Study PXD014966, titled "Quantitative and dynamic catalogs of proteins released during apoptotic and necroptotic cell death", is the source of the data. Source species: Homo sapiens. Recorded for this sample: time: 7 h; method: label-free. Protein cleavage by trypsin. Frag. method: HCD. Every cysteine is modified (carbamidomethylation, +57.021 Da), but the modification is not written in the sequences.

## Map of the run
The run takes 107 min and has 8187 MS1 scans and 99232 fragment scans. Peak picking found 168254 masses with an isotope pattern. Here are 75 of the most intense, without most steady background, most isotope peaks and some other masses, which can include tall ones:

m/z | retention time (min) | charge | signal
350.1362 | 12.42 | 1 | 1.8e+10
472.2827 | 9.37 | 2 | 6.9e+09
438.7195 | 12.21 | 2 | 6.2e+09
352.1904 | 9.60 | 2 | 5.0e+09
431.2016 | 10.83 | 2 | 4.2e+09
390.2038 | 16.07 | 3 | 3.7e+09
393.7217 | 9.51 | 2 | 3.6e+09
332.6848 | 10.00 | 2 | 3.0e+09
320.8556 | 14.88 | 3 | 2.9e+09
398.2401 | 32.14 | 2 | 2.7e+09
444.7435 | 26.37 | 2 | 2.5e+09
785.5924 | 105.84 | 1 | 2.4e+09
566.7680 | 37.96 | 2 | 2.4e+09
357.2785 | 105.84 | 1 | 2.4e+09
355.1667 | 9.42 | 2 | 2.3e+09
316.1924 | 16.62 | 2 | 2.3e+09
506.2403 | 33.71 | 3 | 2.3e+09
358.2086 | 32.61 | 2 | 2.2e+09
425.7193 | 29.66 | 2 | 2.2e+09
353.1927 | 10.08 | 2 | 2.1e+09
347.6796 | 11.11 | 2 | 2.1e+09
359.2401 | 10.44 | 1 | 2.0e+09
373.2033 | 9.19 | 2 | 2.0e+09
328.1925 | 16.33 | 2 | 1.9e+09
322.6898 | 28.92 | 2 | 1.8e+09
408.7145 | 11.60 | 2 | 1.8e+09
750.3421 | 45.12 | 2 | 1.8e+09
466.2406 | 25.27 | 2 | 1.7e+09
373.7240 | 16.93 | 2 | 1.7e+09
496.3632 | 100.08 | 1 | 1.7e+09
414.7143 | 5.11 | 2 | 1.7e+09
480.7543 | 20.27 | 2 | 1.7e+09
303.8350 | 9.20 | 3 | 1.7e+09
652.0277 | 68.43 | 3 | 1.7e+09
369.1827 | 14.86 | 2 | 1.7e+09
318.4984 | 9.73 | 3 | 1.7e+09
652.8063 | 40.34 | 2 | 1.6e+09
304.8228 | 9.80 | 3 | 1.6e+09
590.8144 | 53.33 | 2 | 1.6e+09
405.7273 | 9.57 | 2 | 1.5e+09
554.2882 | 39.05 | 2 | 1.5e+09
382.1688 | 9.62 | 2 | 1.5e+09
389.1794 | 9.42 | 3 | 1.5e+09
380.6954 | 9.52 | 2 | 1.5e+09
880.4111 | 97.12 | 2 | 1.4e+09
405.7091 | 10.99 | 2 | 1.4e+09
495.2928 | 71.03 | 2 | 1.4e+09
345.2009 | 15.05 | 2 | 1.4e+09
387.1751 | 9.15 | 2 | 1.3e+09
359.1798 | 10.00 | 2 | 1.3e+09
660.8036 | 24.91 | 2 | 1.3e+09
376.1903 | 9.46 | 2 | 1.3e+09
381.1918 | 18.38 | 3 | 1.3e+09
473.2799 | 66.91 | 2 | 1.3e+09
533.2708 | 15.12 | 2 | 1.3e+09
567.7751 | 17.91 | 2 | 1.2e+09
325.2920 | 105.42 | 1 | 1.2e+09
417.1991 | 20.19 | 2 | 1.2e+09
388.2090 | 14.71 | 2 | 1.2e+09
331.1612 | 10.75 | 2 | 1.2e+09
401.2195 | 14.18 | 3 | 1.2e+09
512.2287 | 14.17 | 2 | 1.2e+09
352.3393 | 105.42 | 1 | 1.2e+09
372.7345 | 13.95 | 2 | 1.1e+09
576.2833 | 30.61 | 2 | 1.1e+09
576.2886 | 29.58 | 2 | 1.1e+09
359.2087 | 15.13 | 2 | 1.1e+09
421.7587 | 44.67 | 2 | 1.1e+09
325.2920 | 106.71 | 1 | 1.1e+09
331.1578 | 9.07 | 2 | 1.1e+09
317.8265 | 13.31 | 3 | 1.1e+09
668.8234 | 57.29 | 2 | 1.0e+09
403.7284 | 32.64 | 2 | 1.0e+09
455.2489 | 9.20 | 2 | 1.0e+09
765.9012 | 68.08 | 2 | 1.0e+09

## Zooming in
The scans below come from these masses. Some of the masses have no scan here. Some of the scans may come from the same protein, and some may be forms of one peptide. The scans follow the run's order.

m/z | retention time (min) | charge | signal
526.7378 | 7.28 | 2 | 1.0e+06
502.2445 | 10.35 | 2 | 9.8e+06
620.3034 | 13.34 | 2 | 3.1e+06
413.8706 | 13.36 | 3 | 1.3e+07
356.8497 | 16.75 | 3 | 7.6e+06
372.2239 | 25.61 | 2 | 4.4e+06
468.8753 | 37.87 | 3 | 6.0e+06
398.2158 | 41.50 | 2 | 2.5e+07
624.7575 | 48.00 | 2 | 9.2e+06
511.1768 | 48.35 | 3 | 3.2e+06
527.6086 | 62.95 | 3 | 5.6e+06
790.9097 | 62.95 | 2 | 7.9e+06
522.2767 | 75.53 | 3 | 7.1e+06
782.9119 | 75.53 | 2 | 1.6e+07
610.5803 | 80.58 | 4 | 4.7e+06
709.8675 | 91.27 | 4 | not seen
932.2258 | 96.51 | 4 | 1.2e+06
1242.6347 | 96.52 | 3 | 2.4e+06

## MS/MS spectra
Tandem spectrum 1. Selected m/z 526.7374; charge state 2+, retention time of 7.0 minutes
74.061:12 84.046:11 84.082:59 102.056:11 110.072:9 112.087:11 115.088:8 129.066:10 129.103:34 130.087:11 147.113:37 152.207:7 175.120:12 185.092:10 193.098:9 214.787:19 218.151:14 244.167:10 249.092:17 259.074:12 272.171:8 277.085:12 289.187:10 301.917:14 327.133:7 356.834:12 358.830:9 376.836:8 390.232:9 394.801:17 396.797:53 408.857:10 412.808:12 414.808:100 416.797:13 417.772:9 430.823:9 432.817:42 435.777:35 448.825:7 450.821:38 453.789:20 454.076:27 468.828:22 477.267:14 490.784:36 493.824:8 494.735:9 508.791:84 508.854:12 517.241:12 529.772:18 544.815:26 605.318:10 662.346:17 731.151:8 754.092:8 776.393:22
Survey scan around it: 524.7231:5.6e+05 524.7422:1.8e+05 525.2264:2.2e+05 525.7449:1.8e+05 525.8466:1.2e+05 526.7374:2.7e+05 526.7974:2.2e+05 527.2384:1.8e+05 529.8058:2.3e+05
Peak labels:
y1+	147.11
y2+	218.15
y3+	289.19
y4+	390.23
y5+	477.27
y6+	605.32
y7+	662.35
y8+	776.39
b2+	277.09
y1-H2O+	129.10
y1-NH3+	130.09
b2-H2O+	259.07
a2+	249.09
precursor-CH4SO++	494.74
imm. T	74.06
imm. E-H2O	84.05
imm. K-NH3	84.08
imm. E	102.06
Best hit: M(ox)ENGQSTAAK (prob. 99%)
From: Poly(U)-binding-splicing factor PUF60 (PUF60, Q9UHX1)

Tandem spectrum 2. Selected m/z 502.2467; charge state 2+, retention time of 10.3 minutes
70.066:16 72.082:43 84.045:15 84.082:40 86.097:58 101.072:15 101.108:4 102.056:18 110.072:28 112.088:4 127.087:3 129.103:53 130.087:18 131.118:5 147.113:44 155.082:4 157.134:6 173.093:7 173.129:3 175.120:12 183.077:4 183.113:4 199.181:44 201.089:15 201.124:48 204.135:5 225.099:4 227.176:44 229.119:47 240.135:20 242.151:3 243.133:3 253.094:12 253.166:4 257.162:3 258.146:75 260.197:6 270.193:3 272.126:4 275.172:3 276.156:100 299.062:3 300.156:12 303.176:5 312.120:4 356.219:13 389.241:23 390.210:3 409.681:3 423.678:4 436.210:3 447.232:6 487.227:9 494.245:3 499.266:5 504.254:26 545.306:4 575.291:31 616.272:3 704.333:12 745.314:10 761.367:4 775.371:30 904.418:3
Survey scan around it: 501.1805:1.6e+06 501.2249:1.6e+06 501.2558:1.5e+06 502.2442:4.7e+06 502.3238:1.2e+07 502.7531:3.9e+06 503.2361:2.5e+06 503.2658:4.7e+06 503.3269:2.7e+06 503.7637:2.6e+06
Peak labels:
y1+	175.12
y3+	303.18
y4+	390.21
y5+	447.23
y6+	504.25
y7+	575.29
y8+	704.33
y9+	775.37
y10+	904.42
b2+	229.12
b3+	300.16
y6-NH3+	487.23
a2+	201.12
internal AEA	272.13
imm. V	72.08
imm. E-H2O	84.05
imm. E	102.06
imm. R-NH3	112.09
Best hit: VEAEAGGSGAR (prob. 90%)
From: TSC22 domain family protein 4 (TSC22D4, Q9Y3Q8)

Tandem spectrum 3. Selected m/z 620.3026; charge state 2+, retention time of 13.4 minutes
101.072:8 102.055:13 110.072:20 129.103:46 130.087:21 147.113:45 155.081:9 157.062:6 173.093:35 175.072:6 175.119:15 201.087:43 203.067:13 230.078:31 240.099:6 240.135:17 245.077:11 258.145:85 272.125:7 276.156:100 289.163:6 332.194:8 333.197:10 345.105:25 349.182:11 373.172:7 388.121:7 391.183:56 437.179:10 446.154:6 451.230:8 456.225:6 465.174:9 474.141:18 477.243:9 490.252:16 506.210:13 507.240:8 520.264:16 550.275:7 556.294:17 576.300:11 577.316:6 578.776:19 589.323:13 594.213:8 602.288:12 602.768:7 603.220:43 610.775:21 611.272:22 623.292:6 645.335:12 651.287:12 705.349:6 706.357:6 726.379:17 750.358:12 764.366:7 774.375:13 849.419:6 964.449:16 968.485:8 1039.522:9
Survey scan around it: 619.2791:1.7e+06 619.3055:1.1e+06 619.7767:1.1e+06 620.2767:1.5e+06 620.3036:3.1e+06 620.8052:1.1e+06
Peak labels:
y1+	147.11
y2+	276.16
y3+	391.18
y4+	490.25
y5+	589.32
y6+	726.38
y8+	968.49
y9+	1039.52
y9++	520.26
b2+	201.09
b3+	272.13
b6+	651.29
b7+	750.36
b8+	849.42
b9+	964.45
y1-H2O+	129.10
y1-NH3+	130.09
y2-H2O+	258.15
y3-H2O+	373.17
a2+	173.09
a6+	623.29
internal DE	245.08
internal HVVD	451.23
imm. Q	101.07
imm. E	102.06
imm. H	110.07
Best hit: AEANQHVVDEK (prob. 99%)
From: Regulator of G-protein signaling 19 (RGS19, P49795)

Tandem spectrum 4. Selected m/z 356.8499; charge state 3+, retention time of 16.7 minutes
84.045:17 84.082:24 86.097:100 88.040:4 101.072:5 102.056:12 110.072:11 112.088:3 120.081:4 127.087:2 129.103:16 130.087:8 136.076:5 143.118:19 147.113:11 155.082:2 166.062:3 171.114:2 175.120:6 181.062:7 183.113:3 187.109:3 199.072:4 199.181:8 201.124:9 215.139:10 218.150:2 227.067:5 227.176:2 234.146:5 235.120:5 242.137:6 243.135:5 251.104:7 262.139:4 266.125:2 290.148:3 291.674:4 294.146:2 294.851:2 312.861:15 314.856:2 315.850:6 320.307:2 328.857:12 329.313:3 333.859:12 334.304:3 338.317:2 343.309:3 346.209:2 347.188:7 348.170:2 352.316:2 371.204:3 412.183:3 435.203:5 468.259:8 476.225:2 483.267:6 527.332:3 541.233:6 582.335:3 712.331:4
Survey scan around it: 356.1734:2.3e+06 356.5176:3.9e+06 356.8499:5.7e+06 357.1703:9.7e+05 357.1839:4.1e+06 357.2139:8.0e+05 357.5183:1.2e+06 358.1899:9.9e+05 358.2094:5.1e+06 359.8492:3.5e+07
Peak labels:
y1+	147.11
y2+	218.15
y3+	346.21
y4+	483.27
y4++	242.14
y5+	582.34
y5++	291.67
y1-H2O+	129.10
y1-NH3+	130.09
y2-NH3+	201.12
y6-H2O++	347.19
b2-H2O+	227.07
a1+	102.06
imm. E-H2O	84.05
imm. K-NH3	84.08
imm. L/I	86.10
imm. D	88.04
imm. Q	101.07
imm. H	110.07
Best hit: EDLEVHQAK (prob. 99%)
From: Mitochondrial potassium channel (CCDC51, Q96ER9)

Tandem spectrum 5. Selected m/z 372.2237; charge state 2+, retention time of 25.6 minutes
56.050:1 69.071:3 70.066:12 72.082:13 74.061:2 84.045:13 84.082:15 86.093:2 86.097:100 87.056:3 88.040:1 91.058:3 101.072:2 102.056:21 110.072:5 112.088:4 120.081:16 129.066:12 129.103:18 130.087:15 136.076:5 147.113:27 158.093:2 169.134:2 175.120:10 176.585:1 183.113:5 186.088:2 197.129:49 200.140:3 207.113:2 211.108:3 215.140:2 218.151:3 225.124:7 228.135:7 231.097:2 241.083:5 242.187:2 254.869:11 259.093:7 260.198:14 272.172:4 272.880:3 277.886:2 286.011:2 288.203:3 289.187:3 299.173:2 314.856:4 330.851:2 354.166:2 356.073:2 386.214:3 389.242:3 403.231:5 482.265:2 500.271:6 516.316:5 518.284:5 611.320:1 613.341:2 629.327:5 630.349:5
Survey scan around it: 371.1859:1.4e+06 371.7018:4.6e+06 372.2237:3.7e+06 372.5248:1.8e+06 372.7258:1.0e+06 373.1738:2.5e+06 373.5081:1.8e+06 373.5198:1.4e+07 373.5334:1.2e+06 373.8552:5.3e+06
Peak labels:
y1+	147.11
y2+	218.15
y3+	289.19
y4+	403.23
y5+	516.32
b2+	228.14
y1-H2O+	129.10
y1-NH3+	130.09
b2-NH3+	211.11
a2+	200.14
internal INA	299.17
imm. K-NH3	84.08
imm. L/I	86.10
imm. N	87.06
Best hit: LNINAAK (prob. 99%)
From: Adenosine deaminase (ADA, P00813)

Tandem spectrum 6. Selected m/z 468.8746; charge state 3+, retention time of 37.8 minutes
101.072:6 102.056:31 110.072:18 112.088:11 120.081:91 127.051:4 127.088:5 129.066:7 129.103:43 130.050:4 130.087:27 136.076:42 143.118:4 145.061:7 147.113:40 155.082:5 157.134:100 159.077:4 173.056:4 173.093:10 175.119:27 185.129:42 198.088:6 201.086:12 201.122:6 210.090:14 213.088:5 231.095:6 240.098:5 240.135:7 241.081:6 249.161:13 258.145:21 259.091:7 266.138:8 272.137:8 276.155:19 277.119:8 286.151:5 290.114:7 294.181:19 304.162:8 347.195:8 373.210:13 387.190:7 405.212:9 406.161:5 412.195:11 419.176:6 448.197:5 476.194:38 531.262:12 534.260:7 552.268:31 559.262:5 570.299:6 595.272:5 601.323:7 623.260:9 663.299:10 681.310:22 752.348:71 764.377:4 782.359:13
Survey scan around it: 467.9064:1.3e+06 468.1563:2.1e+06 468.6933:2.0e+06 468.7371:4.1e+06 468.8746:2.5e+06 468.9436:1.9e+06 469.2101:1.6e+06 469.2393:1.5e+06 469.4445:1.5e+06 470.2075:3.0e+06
Peak labels:
y1+	147.11
y2+	294.18
y4+	552.27
y5+	681.31
y6+	782.36
b2+	272.14
b3+	419.18
b3++	210.09
b4+	476.19
b5+	623.26
y1-H2O+	129.10
y1-NH3+	130.09
y3-H2O+	405.21
y4-H2O+	534.26
y5-H2O+	663.30
b3-H2O++	201.09
b4-CH4SO+	412.20
b5-CH4SO+	559.26
a4+	448.20
internal EEF	406.16
imm. E	102.06
imm. R-NH3	112.09
imm. F	120.08
Best hit: RDM(ox)GFTEEEFK (prob. 99%)
From: Adenosine deaminase (ADA, P00813)

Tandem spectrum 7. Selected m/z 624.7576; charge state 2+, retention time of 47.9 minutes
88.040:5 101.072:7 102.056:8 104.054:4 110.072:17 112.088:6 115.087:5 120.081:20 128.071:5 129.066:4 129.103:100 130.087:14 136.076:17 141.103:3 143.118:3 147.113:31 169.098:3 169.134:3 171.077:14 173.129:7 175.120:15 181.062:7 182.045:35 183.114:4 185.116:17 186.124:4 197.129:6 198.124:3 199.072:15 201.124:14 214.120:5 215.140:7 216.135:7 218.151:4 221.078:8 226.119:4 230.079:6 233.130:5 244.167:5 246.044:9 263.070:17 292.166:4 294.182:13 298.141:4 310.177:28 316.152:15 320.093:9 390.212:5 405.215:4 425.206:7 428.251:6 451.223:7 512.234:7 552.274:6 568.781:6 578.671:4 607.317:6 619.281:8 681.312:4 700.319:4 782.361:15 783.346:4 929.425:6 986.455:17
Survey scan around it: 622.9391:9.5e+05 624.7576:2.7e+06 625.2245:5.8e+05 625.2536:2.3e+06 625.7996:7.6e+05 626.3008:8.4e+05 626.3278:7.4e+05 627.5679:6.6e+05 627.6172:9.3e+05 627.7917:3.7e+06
Compared with scan 6, the neutral mass is about 156.10 Da lighter. The peaks in common include that scan's y1+, y2+, y4+, y5+ and y6+. Moved by the same mass: scan 6's b3+ to 263.07 (b2+ here), b4+ to 320.09 (b3+ here).
Peak labels:
y1+	147.11
y2+	294.18
y4+	552.27
y5+	681.31
y6+	782.36
y7+	929.43
y8+	986.46
b2+	263.07
b3+	320.09
y1-H2O+	129.10
y1-NH3+	130.09
y3-H2O+	405.22
b2-CH4SO+	199.07
a1+	88.04
imm. E	102.06
imm. M	104.05
imm. F	120.08
Best hit: DM(ox)GFTEEEFK (prob. 99%)
From: Adenosine deaminase (ADA, P00813)

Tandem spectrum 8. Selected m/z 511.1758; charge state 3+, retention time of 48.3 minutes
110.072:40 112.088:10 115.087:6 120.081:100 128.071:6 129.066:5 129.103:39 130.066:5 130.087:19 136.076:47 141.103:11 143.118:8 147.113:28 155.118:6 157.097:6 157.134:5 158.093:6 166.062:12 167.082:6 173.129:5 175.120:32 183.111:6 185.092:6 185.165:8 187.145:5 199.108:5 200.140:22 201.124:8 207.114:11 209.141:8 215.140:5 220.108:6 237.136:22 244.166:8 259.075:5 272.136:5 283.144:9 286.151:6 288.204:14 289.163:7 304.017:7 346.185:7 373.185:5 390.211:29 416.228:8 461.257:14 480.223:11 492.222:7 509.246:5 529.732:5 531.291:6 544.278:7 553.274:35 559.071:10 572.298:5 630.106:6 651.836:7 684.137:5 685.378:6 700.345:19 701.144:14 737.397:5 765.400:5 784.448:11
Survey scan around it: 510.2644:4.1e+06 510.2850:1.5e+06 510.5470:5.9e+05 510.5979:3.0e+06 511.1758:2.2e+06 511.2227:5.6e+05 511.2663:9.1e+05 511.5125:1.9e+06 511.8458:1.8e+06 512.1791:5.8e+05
Peak labels:
y1+	175.12
y2+	289.16
y3+	390.21
y4+	553.27
y5+	700.35
b4+	559.07
b5+	630.11
b6+	701.14
y1-NH3+	158.09
y2-NH3+	272.14
y3-NH3+	373.19
b2-H2O+	259.08
imm. R-NH3	112.09
imm. F	120.08
imm. Y	136.08
Best hit: EM(ox)NDAAMFYTNR plus an iron(III) ion in place of three protons (+52.911 Da), site not determined (prob. 90%)
From: Adenylyl cyclase-associated protein 1 (CAP1, Q01518)

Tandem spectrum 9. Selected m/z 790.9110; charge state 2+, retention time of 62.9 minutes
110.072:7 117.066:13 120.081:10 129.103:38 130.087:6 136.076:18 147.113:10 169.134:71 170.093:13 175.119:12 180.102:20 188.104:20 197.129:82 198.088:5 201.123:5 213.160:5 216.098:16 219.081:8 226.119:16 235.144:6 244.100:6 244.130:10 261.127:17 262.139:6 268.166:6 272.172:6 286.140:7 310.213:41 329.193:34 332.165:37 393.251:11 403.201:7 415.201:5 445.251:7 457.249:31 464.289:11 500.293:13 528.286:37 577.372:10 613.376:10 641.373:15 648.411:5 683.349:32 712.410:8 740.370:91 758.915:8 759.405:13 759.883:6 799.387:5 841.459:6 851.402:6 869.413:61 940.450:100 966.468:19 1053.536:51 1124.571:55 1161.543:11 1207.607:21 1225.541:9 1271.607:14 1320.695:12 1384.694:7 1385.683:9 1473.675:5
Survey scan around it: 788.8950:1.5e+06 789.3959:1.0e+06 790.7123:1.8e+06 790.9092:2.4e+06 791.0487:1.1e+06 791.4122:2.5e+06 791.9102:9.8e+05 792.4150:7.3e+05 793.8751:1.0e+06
Peak labels:
y1+	175.12
y2+	272.17
y3+	329.19
y7+	683.35
y8+	740.37
y9+	869.41
y10+	940.45
y11+	1053.54
y12+	1124.57
y13+	1271.61
y14+	1384.69
b2+	197.13
b3+	310.21
b4+	457.25
b5+	528.29
b6+	641.37
b7+	712.41
y9-H2O+	851.40
y13-CH4SO+	1207.61
y14-CH4SO+	1320.70
b4-CH4SO+	393.25
b5-CH4SO+	464.29
b6-CH4SO+	577.37
b7-CH4SO+	648.41
a2+	169.13
a5+	500.29
a6+	613.38
precursor-CH4SO++	758.92
internal VL	213.16
internal M(ox)A	219.08
internal PGA	226.12
internal LM(ox)	261.13
internal LM(ox)A	332.17
internal M(ox)ALA	403.20
internal LM(ox)AL	445.25
Best hit: PVLM(ox)ALAEGPGAEGPR (prob. 99%)
From: Transcription intermediary factor 1-beta (TRIM28, Q13263)

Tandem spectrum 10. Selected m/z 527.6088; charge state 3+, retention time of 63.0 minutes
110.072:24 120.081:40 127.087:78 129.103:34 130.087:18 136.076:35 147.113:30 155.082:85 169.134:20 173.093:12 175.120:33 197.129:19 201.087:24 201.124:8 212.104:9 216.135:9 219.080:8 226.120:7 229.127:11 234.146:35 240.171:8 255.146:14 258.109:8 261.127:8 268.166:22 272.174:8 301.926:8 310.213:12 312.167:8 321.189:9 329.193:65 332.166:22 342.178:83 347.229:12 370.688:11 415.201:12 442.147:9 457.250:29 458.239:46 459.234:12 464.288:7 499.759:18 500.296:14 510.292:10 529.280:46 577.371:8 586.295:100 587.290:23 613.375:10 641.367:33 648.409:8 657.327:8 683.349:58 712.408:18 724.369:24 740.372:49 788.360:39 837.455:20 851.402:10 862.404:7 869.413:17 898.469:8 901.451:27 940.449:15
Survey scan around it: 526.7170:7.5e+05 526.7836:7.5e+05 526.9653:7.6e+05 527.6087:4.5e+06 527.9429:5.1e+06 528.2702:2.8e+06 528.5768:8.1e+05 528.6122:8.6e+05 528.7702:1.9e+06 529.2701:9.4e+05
The same neutral mass as scan 9, in a different charge state and at about the same time. Recurring here: that scan's b7+, y1+, y2+, y3+, y7+, y8+, y9+ and y10+.
Peak labels:
y1+	175.12
y2+	272.17
y3+	329.19
y4+	458.24
y5+	529.28
y6+	586.30
y7+	683.35
y7++	342.18
y8+	740.37
y8++	370.69
y9+	869.41
y10+	940.45
b2+	197.13
b3+	310.21
b4+	457.25
b6+	641.37
b7+	712.41
b9+	898.47
y2-NH3+	255.15
y3-NH3+	312.17
y9-H2O+	851.40
b5-CH4SO+	464.29
b6-CH4SO+	577.37
b7-CH4SO+	648.41
a2+	169.13
a6+	613.38
internal GP-CO	127.09
internal GP	155.08
internal AE-CO	173.09
internal AE	201.09
internal GPG	212.10
internal M(ox)A	219.08
internal PGA	226.12
internal AEG	258.11
internal LM(ox)	261.13
internal LM(ox)A	332.17
Best hit: PVLM(ox)ALAEGPGAEGPR (prob. 99%)
From: Transcription intermediary factor 1-beta (TRIM28, Q13263)

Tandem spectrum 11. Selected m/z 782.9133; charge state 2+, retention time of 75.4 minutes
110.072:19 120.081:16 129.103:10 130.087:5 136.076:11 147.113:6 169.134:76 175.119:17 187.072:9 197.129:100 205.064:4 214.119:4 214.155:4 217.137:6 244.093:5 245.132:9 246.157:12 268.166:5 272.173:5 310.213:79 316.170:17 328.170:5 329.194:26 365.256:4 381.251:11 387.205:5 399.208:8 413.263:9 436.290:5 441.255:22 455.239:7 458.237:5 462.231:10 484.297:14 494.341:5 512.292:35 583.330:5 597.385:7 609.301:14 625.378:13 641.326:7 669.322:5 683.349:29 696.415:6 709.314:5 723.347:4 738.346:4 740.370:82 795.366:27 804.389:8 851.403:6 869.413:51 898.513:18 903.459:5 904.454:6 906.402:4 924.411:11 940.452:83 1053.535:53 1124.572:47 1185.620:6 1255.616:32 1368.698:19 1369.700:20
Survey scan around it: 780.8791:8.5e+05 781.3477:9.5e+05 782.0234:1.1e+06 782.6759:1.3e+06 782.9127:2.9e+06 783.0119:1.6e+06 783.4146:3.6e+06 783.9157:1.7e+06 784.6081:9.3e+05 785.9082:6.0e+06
Against scan 10, this peptide measures about 15.99 Da lighter. The peaks in common include scan 10's y1+, y2+, y3+, y4+, y7+, y8+, y9+ and y10+. Shifted by that mass: that scan's b4+ to 441.26, b6+ to 625.38, b7+ to 696.42.
Peak labels:
y1+	175.12
y2+	272.17
y3+	329.19
y4+	458.24
y7+	683.35
y8+	740.37
y9+	869.41
y10+	940.45
y11+	1053.54
y12+	1124.57
y13+	1255.62
y14+	1368.70
b2+	197.13
b3+	310.21
b4+	441.26
b5+	512.29
b6+	625.38
b7+	696.42
y8-NH3+	723.35
y9-H2O+	851.40
a2+	169.13
a5+	484.30
a6+	597.39
internal EG	187.07
internal LM-CO	217.14
internal LM	245.13
internal LMA	316.17
internal MALA	387.21
y14+ isotope	1369.70
Best hit: PVLMALAEGPGAEGPR (prob. 99%)
From: Transcription intermediary factor 1-beta (TRIM28, Q13263)

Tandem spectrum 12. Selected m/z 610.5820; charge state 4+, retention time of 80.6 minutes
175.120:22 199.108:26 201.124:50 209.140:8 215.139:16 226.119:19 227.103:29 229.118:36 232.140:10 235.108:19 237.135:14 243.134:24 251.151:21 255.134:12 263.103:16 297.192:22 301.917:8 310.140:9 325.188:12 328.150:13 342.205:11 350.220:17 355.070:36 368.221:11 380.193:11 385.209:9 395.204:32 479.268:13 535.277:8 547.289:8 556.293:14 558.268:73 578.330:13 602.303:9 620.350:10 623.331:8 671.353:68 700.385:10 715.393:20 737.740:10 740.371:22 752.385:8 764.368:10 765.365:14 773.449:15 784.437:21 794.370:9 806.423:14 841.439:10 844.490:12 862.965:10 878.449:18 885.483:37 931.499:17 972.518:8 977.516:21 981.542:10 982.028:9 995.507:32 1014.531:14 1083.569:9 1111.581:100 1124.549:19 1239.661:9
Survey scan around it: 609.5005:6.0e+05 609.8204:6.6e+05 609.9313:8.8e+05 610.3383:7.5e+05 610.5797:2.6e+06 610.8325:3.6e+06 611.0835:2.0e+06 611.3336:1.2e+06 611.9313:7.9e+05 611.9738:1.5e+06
Peak labels:
y1+	175.12
y2+	232.14
y3+	395.20
y4+	558.27
y5+	671.35
y6+	784.44
y7+	885.48
y8+	1014.53
y9+	1111.58
y9++	556.29
y10+	1239.66
y10++	620.35
y14++	806.42
y15++	862.97
y16++	931.50
y19+++	737.74
b2+	229.12
b3+	342.21
b4+	479.27
b5+	578.33
b6+	715.39
y9-H2O++	547.29
y17-NH3++	972.52
b10-H2O++	535.28
a2+	201.12
internal PE-CO	199.11
internal HV-CO	209.14
internal TI	215.14
internal PE	227.10
internal HV	237.14
internal EL	243.13
internal LH	251.15
internal PET-H2O	310.14
internal PET	328.15
internal LHV	350.22
internal ELH	380.19
Best hit: VELHVHLDGSIKPETILYYGR (prob. 99%)
From: Adenosine deaminase (ADA, P00813)

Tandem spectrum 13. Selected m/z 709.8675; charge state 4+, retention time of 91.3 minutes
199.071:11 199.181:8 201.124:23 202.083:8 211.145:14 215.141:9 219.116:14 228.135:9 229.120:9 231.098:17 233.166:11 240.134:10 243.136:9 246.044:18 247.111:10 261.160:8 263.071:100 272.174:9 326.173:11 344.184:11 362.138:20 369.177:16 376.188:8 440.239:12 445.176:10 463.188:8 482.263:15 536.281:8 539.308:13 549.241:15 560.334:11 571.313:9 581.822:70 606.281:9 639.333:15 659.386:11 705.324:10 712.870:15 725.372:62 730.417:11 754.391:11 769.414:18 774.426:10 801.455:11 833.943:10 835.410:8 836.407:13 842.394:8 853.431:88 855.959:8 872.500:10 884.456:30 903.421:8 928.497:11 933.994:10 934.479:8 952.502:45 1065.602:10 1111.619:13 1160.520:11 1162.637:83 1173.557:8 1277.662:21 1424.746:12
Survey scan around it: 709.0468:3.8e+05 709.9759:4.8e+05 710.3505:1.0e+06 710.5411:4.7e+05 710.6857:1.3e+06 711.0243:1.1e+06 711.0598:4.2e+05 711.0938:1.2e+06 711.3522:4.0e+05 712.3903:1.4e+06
Peak labels:
y7+	659.39
y8+	730.42
y9+	801.46
y10+	872.50
y13+	1111.62
b6+	571.31
y17-NH3++	712.87
b4-H2O+	369.18
b5-H2O+	482.26
Best hit: (ac)-ATATIALQVNGQQGGGSEPAAAAAVVAAGDK (prob. 60%)
From: Poly(U)-binding-splicing factor PUF60 (PUF60, Q9UHX1), if the peptide is right
Another precursor seems to contribute: DM(ox)VTELFDPLVQGEVQHR/3 at m/z 710.35, with b2+ 263.07, y3+ 440.24, b4+ 463.19, y4+ 539.31, b6+ 705.32, y6+ 725.37, y7+ 853.43, y8+ 952.50, y12+ 1424.75

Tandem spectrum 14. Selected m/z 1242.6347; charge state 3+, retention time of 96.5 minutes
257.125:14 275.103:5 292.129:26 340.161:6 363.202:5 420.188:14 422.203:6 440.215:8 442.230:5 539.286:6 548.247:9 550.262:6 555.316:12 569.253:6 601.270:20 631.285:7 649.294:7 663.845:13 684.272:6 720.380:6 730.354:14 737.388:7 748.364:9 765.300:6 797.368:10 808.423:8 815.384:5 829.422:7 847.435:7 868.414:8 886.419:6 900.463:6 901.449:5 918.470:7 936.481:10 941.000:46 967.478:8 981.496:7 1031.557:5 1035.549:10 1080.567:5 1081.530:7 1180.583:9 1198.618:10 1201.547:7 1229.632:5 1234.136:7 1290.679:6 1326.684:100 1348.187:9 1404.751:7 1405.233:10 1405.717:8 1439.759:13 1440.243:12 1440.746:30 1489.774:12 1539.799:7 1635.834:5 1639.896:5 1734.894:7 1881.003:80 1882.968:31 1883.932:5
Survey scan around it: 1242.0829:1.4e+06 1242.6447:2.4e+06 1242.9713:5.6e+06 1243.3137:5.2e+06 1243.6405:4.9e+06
Peak labels:
y6+	737.39
y7+	808.42
y8+	936.48
y9+	1035.55
y11+	1229.63
y12+	1326.68
y12++	663.85
y13+	1439.76
y13++	720.38
y15+	1639.90
y18+	1881.00
y18++	941.00
y23++	1198.62
y24++	1234.14
y25++	1290.68
y26++	1348.19
y28++	1440.24
y29++	1489.77
b2+	292.13
b3+	420.19
b4+	548.25
b5+	649.29
b6+	748.36
b7+	847.44
b8+	918.47
b9+	1031.56
b2-NH3+	275.10
b5-H2O+	631.29
b6-H2O+	730.35
b7-H2O+	829.42
b8-H2O+	900.46
b8-NH3+	901.45
internal QQ	257.13
internal PGSSL	442.23
internal PGSSLL	555.32
y28++ isotope	1440.75
Best hit: YQQQTVVAIDLAGDETIPGSSLLPGHVQAYQEAVK (prob. 99%)
From: Adenosine deaminase (ADA, P00813)

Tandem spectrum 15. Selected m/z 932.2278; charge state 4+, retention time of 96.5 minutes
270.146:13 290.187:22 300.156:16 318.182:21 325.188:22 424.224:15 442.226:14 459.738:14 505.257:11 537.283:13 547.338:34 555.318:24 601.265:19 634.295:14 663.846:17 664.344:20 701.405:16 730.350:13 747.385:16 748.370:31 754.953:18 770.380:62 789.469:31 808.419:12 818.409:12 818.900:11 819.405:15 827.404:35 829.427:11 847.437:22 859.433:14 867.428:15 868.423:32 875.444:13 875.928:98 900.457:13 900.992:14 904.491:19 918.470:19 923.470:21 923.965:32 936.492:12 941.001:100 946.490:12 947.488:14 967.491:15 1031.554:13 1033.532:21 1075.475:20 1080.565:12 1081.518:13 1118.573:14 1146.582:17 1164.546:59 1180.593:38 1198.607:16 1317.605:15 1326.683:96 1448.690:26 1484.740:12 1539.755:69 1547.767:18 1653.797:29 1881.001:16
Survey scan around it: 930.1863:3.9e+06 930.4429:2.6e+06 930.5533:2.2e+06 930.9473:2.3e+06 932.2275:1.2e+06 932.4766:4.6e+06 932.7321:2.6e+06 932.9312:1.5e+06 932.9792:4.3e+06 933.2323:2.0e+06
Same neutral mass as scan 14, at another charge and at about the same time. Recurring here: scan 14's b9+, y7+, y8+, y12+, y12++, y18+, y18++ and y23++.
Peak labels:
y7+	808.42
y8+	936.49
y12+	1326.68
y12++	663.85
y18+	1881.00
y18++	941.00
y23++	1198.61
b6+	748.37
b7+	847.44
b8+	918.47
b9+	1031.55
b10+	1146.58
y8-H2O++	459.74
b6-H2O+	730.35
b7-H2O+	829.43
b8-H2O+	900.46
b14-H2O+	1484.74
internal AID	300.16
internal PGSSLL	555.32
y12++ isotope	664.34
Best hit: YQQQTVVAIDLAGDETIPGSSLLPGHVQAYQEAVK (prob. 90%)
From: Adenosine deaminase (ADA, P00813)

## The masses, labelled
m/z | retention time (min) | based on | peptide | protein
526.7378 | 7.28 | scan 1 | M(ox)ENGQSTAAK | PUF60
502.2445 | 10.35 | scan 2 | VEAEAGGSGAR | TSC22D4
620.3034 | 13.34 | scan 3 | AEANQHVVDEK | RGS19
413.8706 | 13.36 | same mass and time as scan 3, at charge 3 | AEANQHVVDEK | RGS19
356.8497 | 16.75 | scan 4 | EDLEVHQAK | CCDC51
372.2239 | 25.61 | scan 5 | LNINAAK | ADA
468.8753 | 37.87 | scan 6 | RDM(ox)GFTEEEFK | ADA
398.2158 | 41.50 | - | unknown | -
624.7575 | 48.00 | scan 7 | DM(ox)GFTEEEFK | ADA
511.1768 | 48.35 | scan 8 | EM(ox)NDAAMFYTNR and an iron(III) ion in place of three protons (+52.911 Da), position not fixed by the fragments | CAP1
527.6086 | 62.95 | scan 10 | PVLM(ox)ALAEGPGAEGPR | TRIM28
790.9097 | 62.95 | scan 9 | PVLM(ox)ALAEGPGAEGPR | TRIM28
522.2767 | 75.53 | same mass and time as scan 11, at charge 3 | PVLMALAEGPGAEGPR | TRIM28
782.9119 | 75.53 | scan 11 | PVLMALAEGPGAEGPR | TRIM28
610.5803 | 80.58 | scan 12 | VELHVHLDGSIKPETILYYGR | ADA
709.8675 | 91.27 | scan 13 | (ac)-ATATIALQVNGQQGGGSEPAAAAAVVAAGDK (uncertain) | PUF60, if the peptide is right
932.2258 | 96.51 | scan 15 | YQQQTVVAIDLAGDETIPGSSLLPGHVQAYQEAVK | ADA
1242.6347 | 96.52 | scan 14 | YQQQTVVAIDLAGDETIPGSSLLPGHVQAYQEAVK | ADA

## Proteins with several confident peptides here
- Scans 5, 6, 7, 12, 14 and 15: 5 peptides of Adenosine deaminase (ADA, P00813). These scans cover residues 12-32, 172-206, 313-323 and 325-331 of its 363 residues.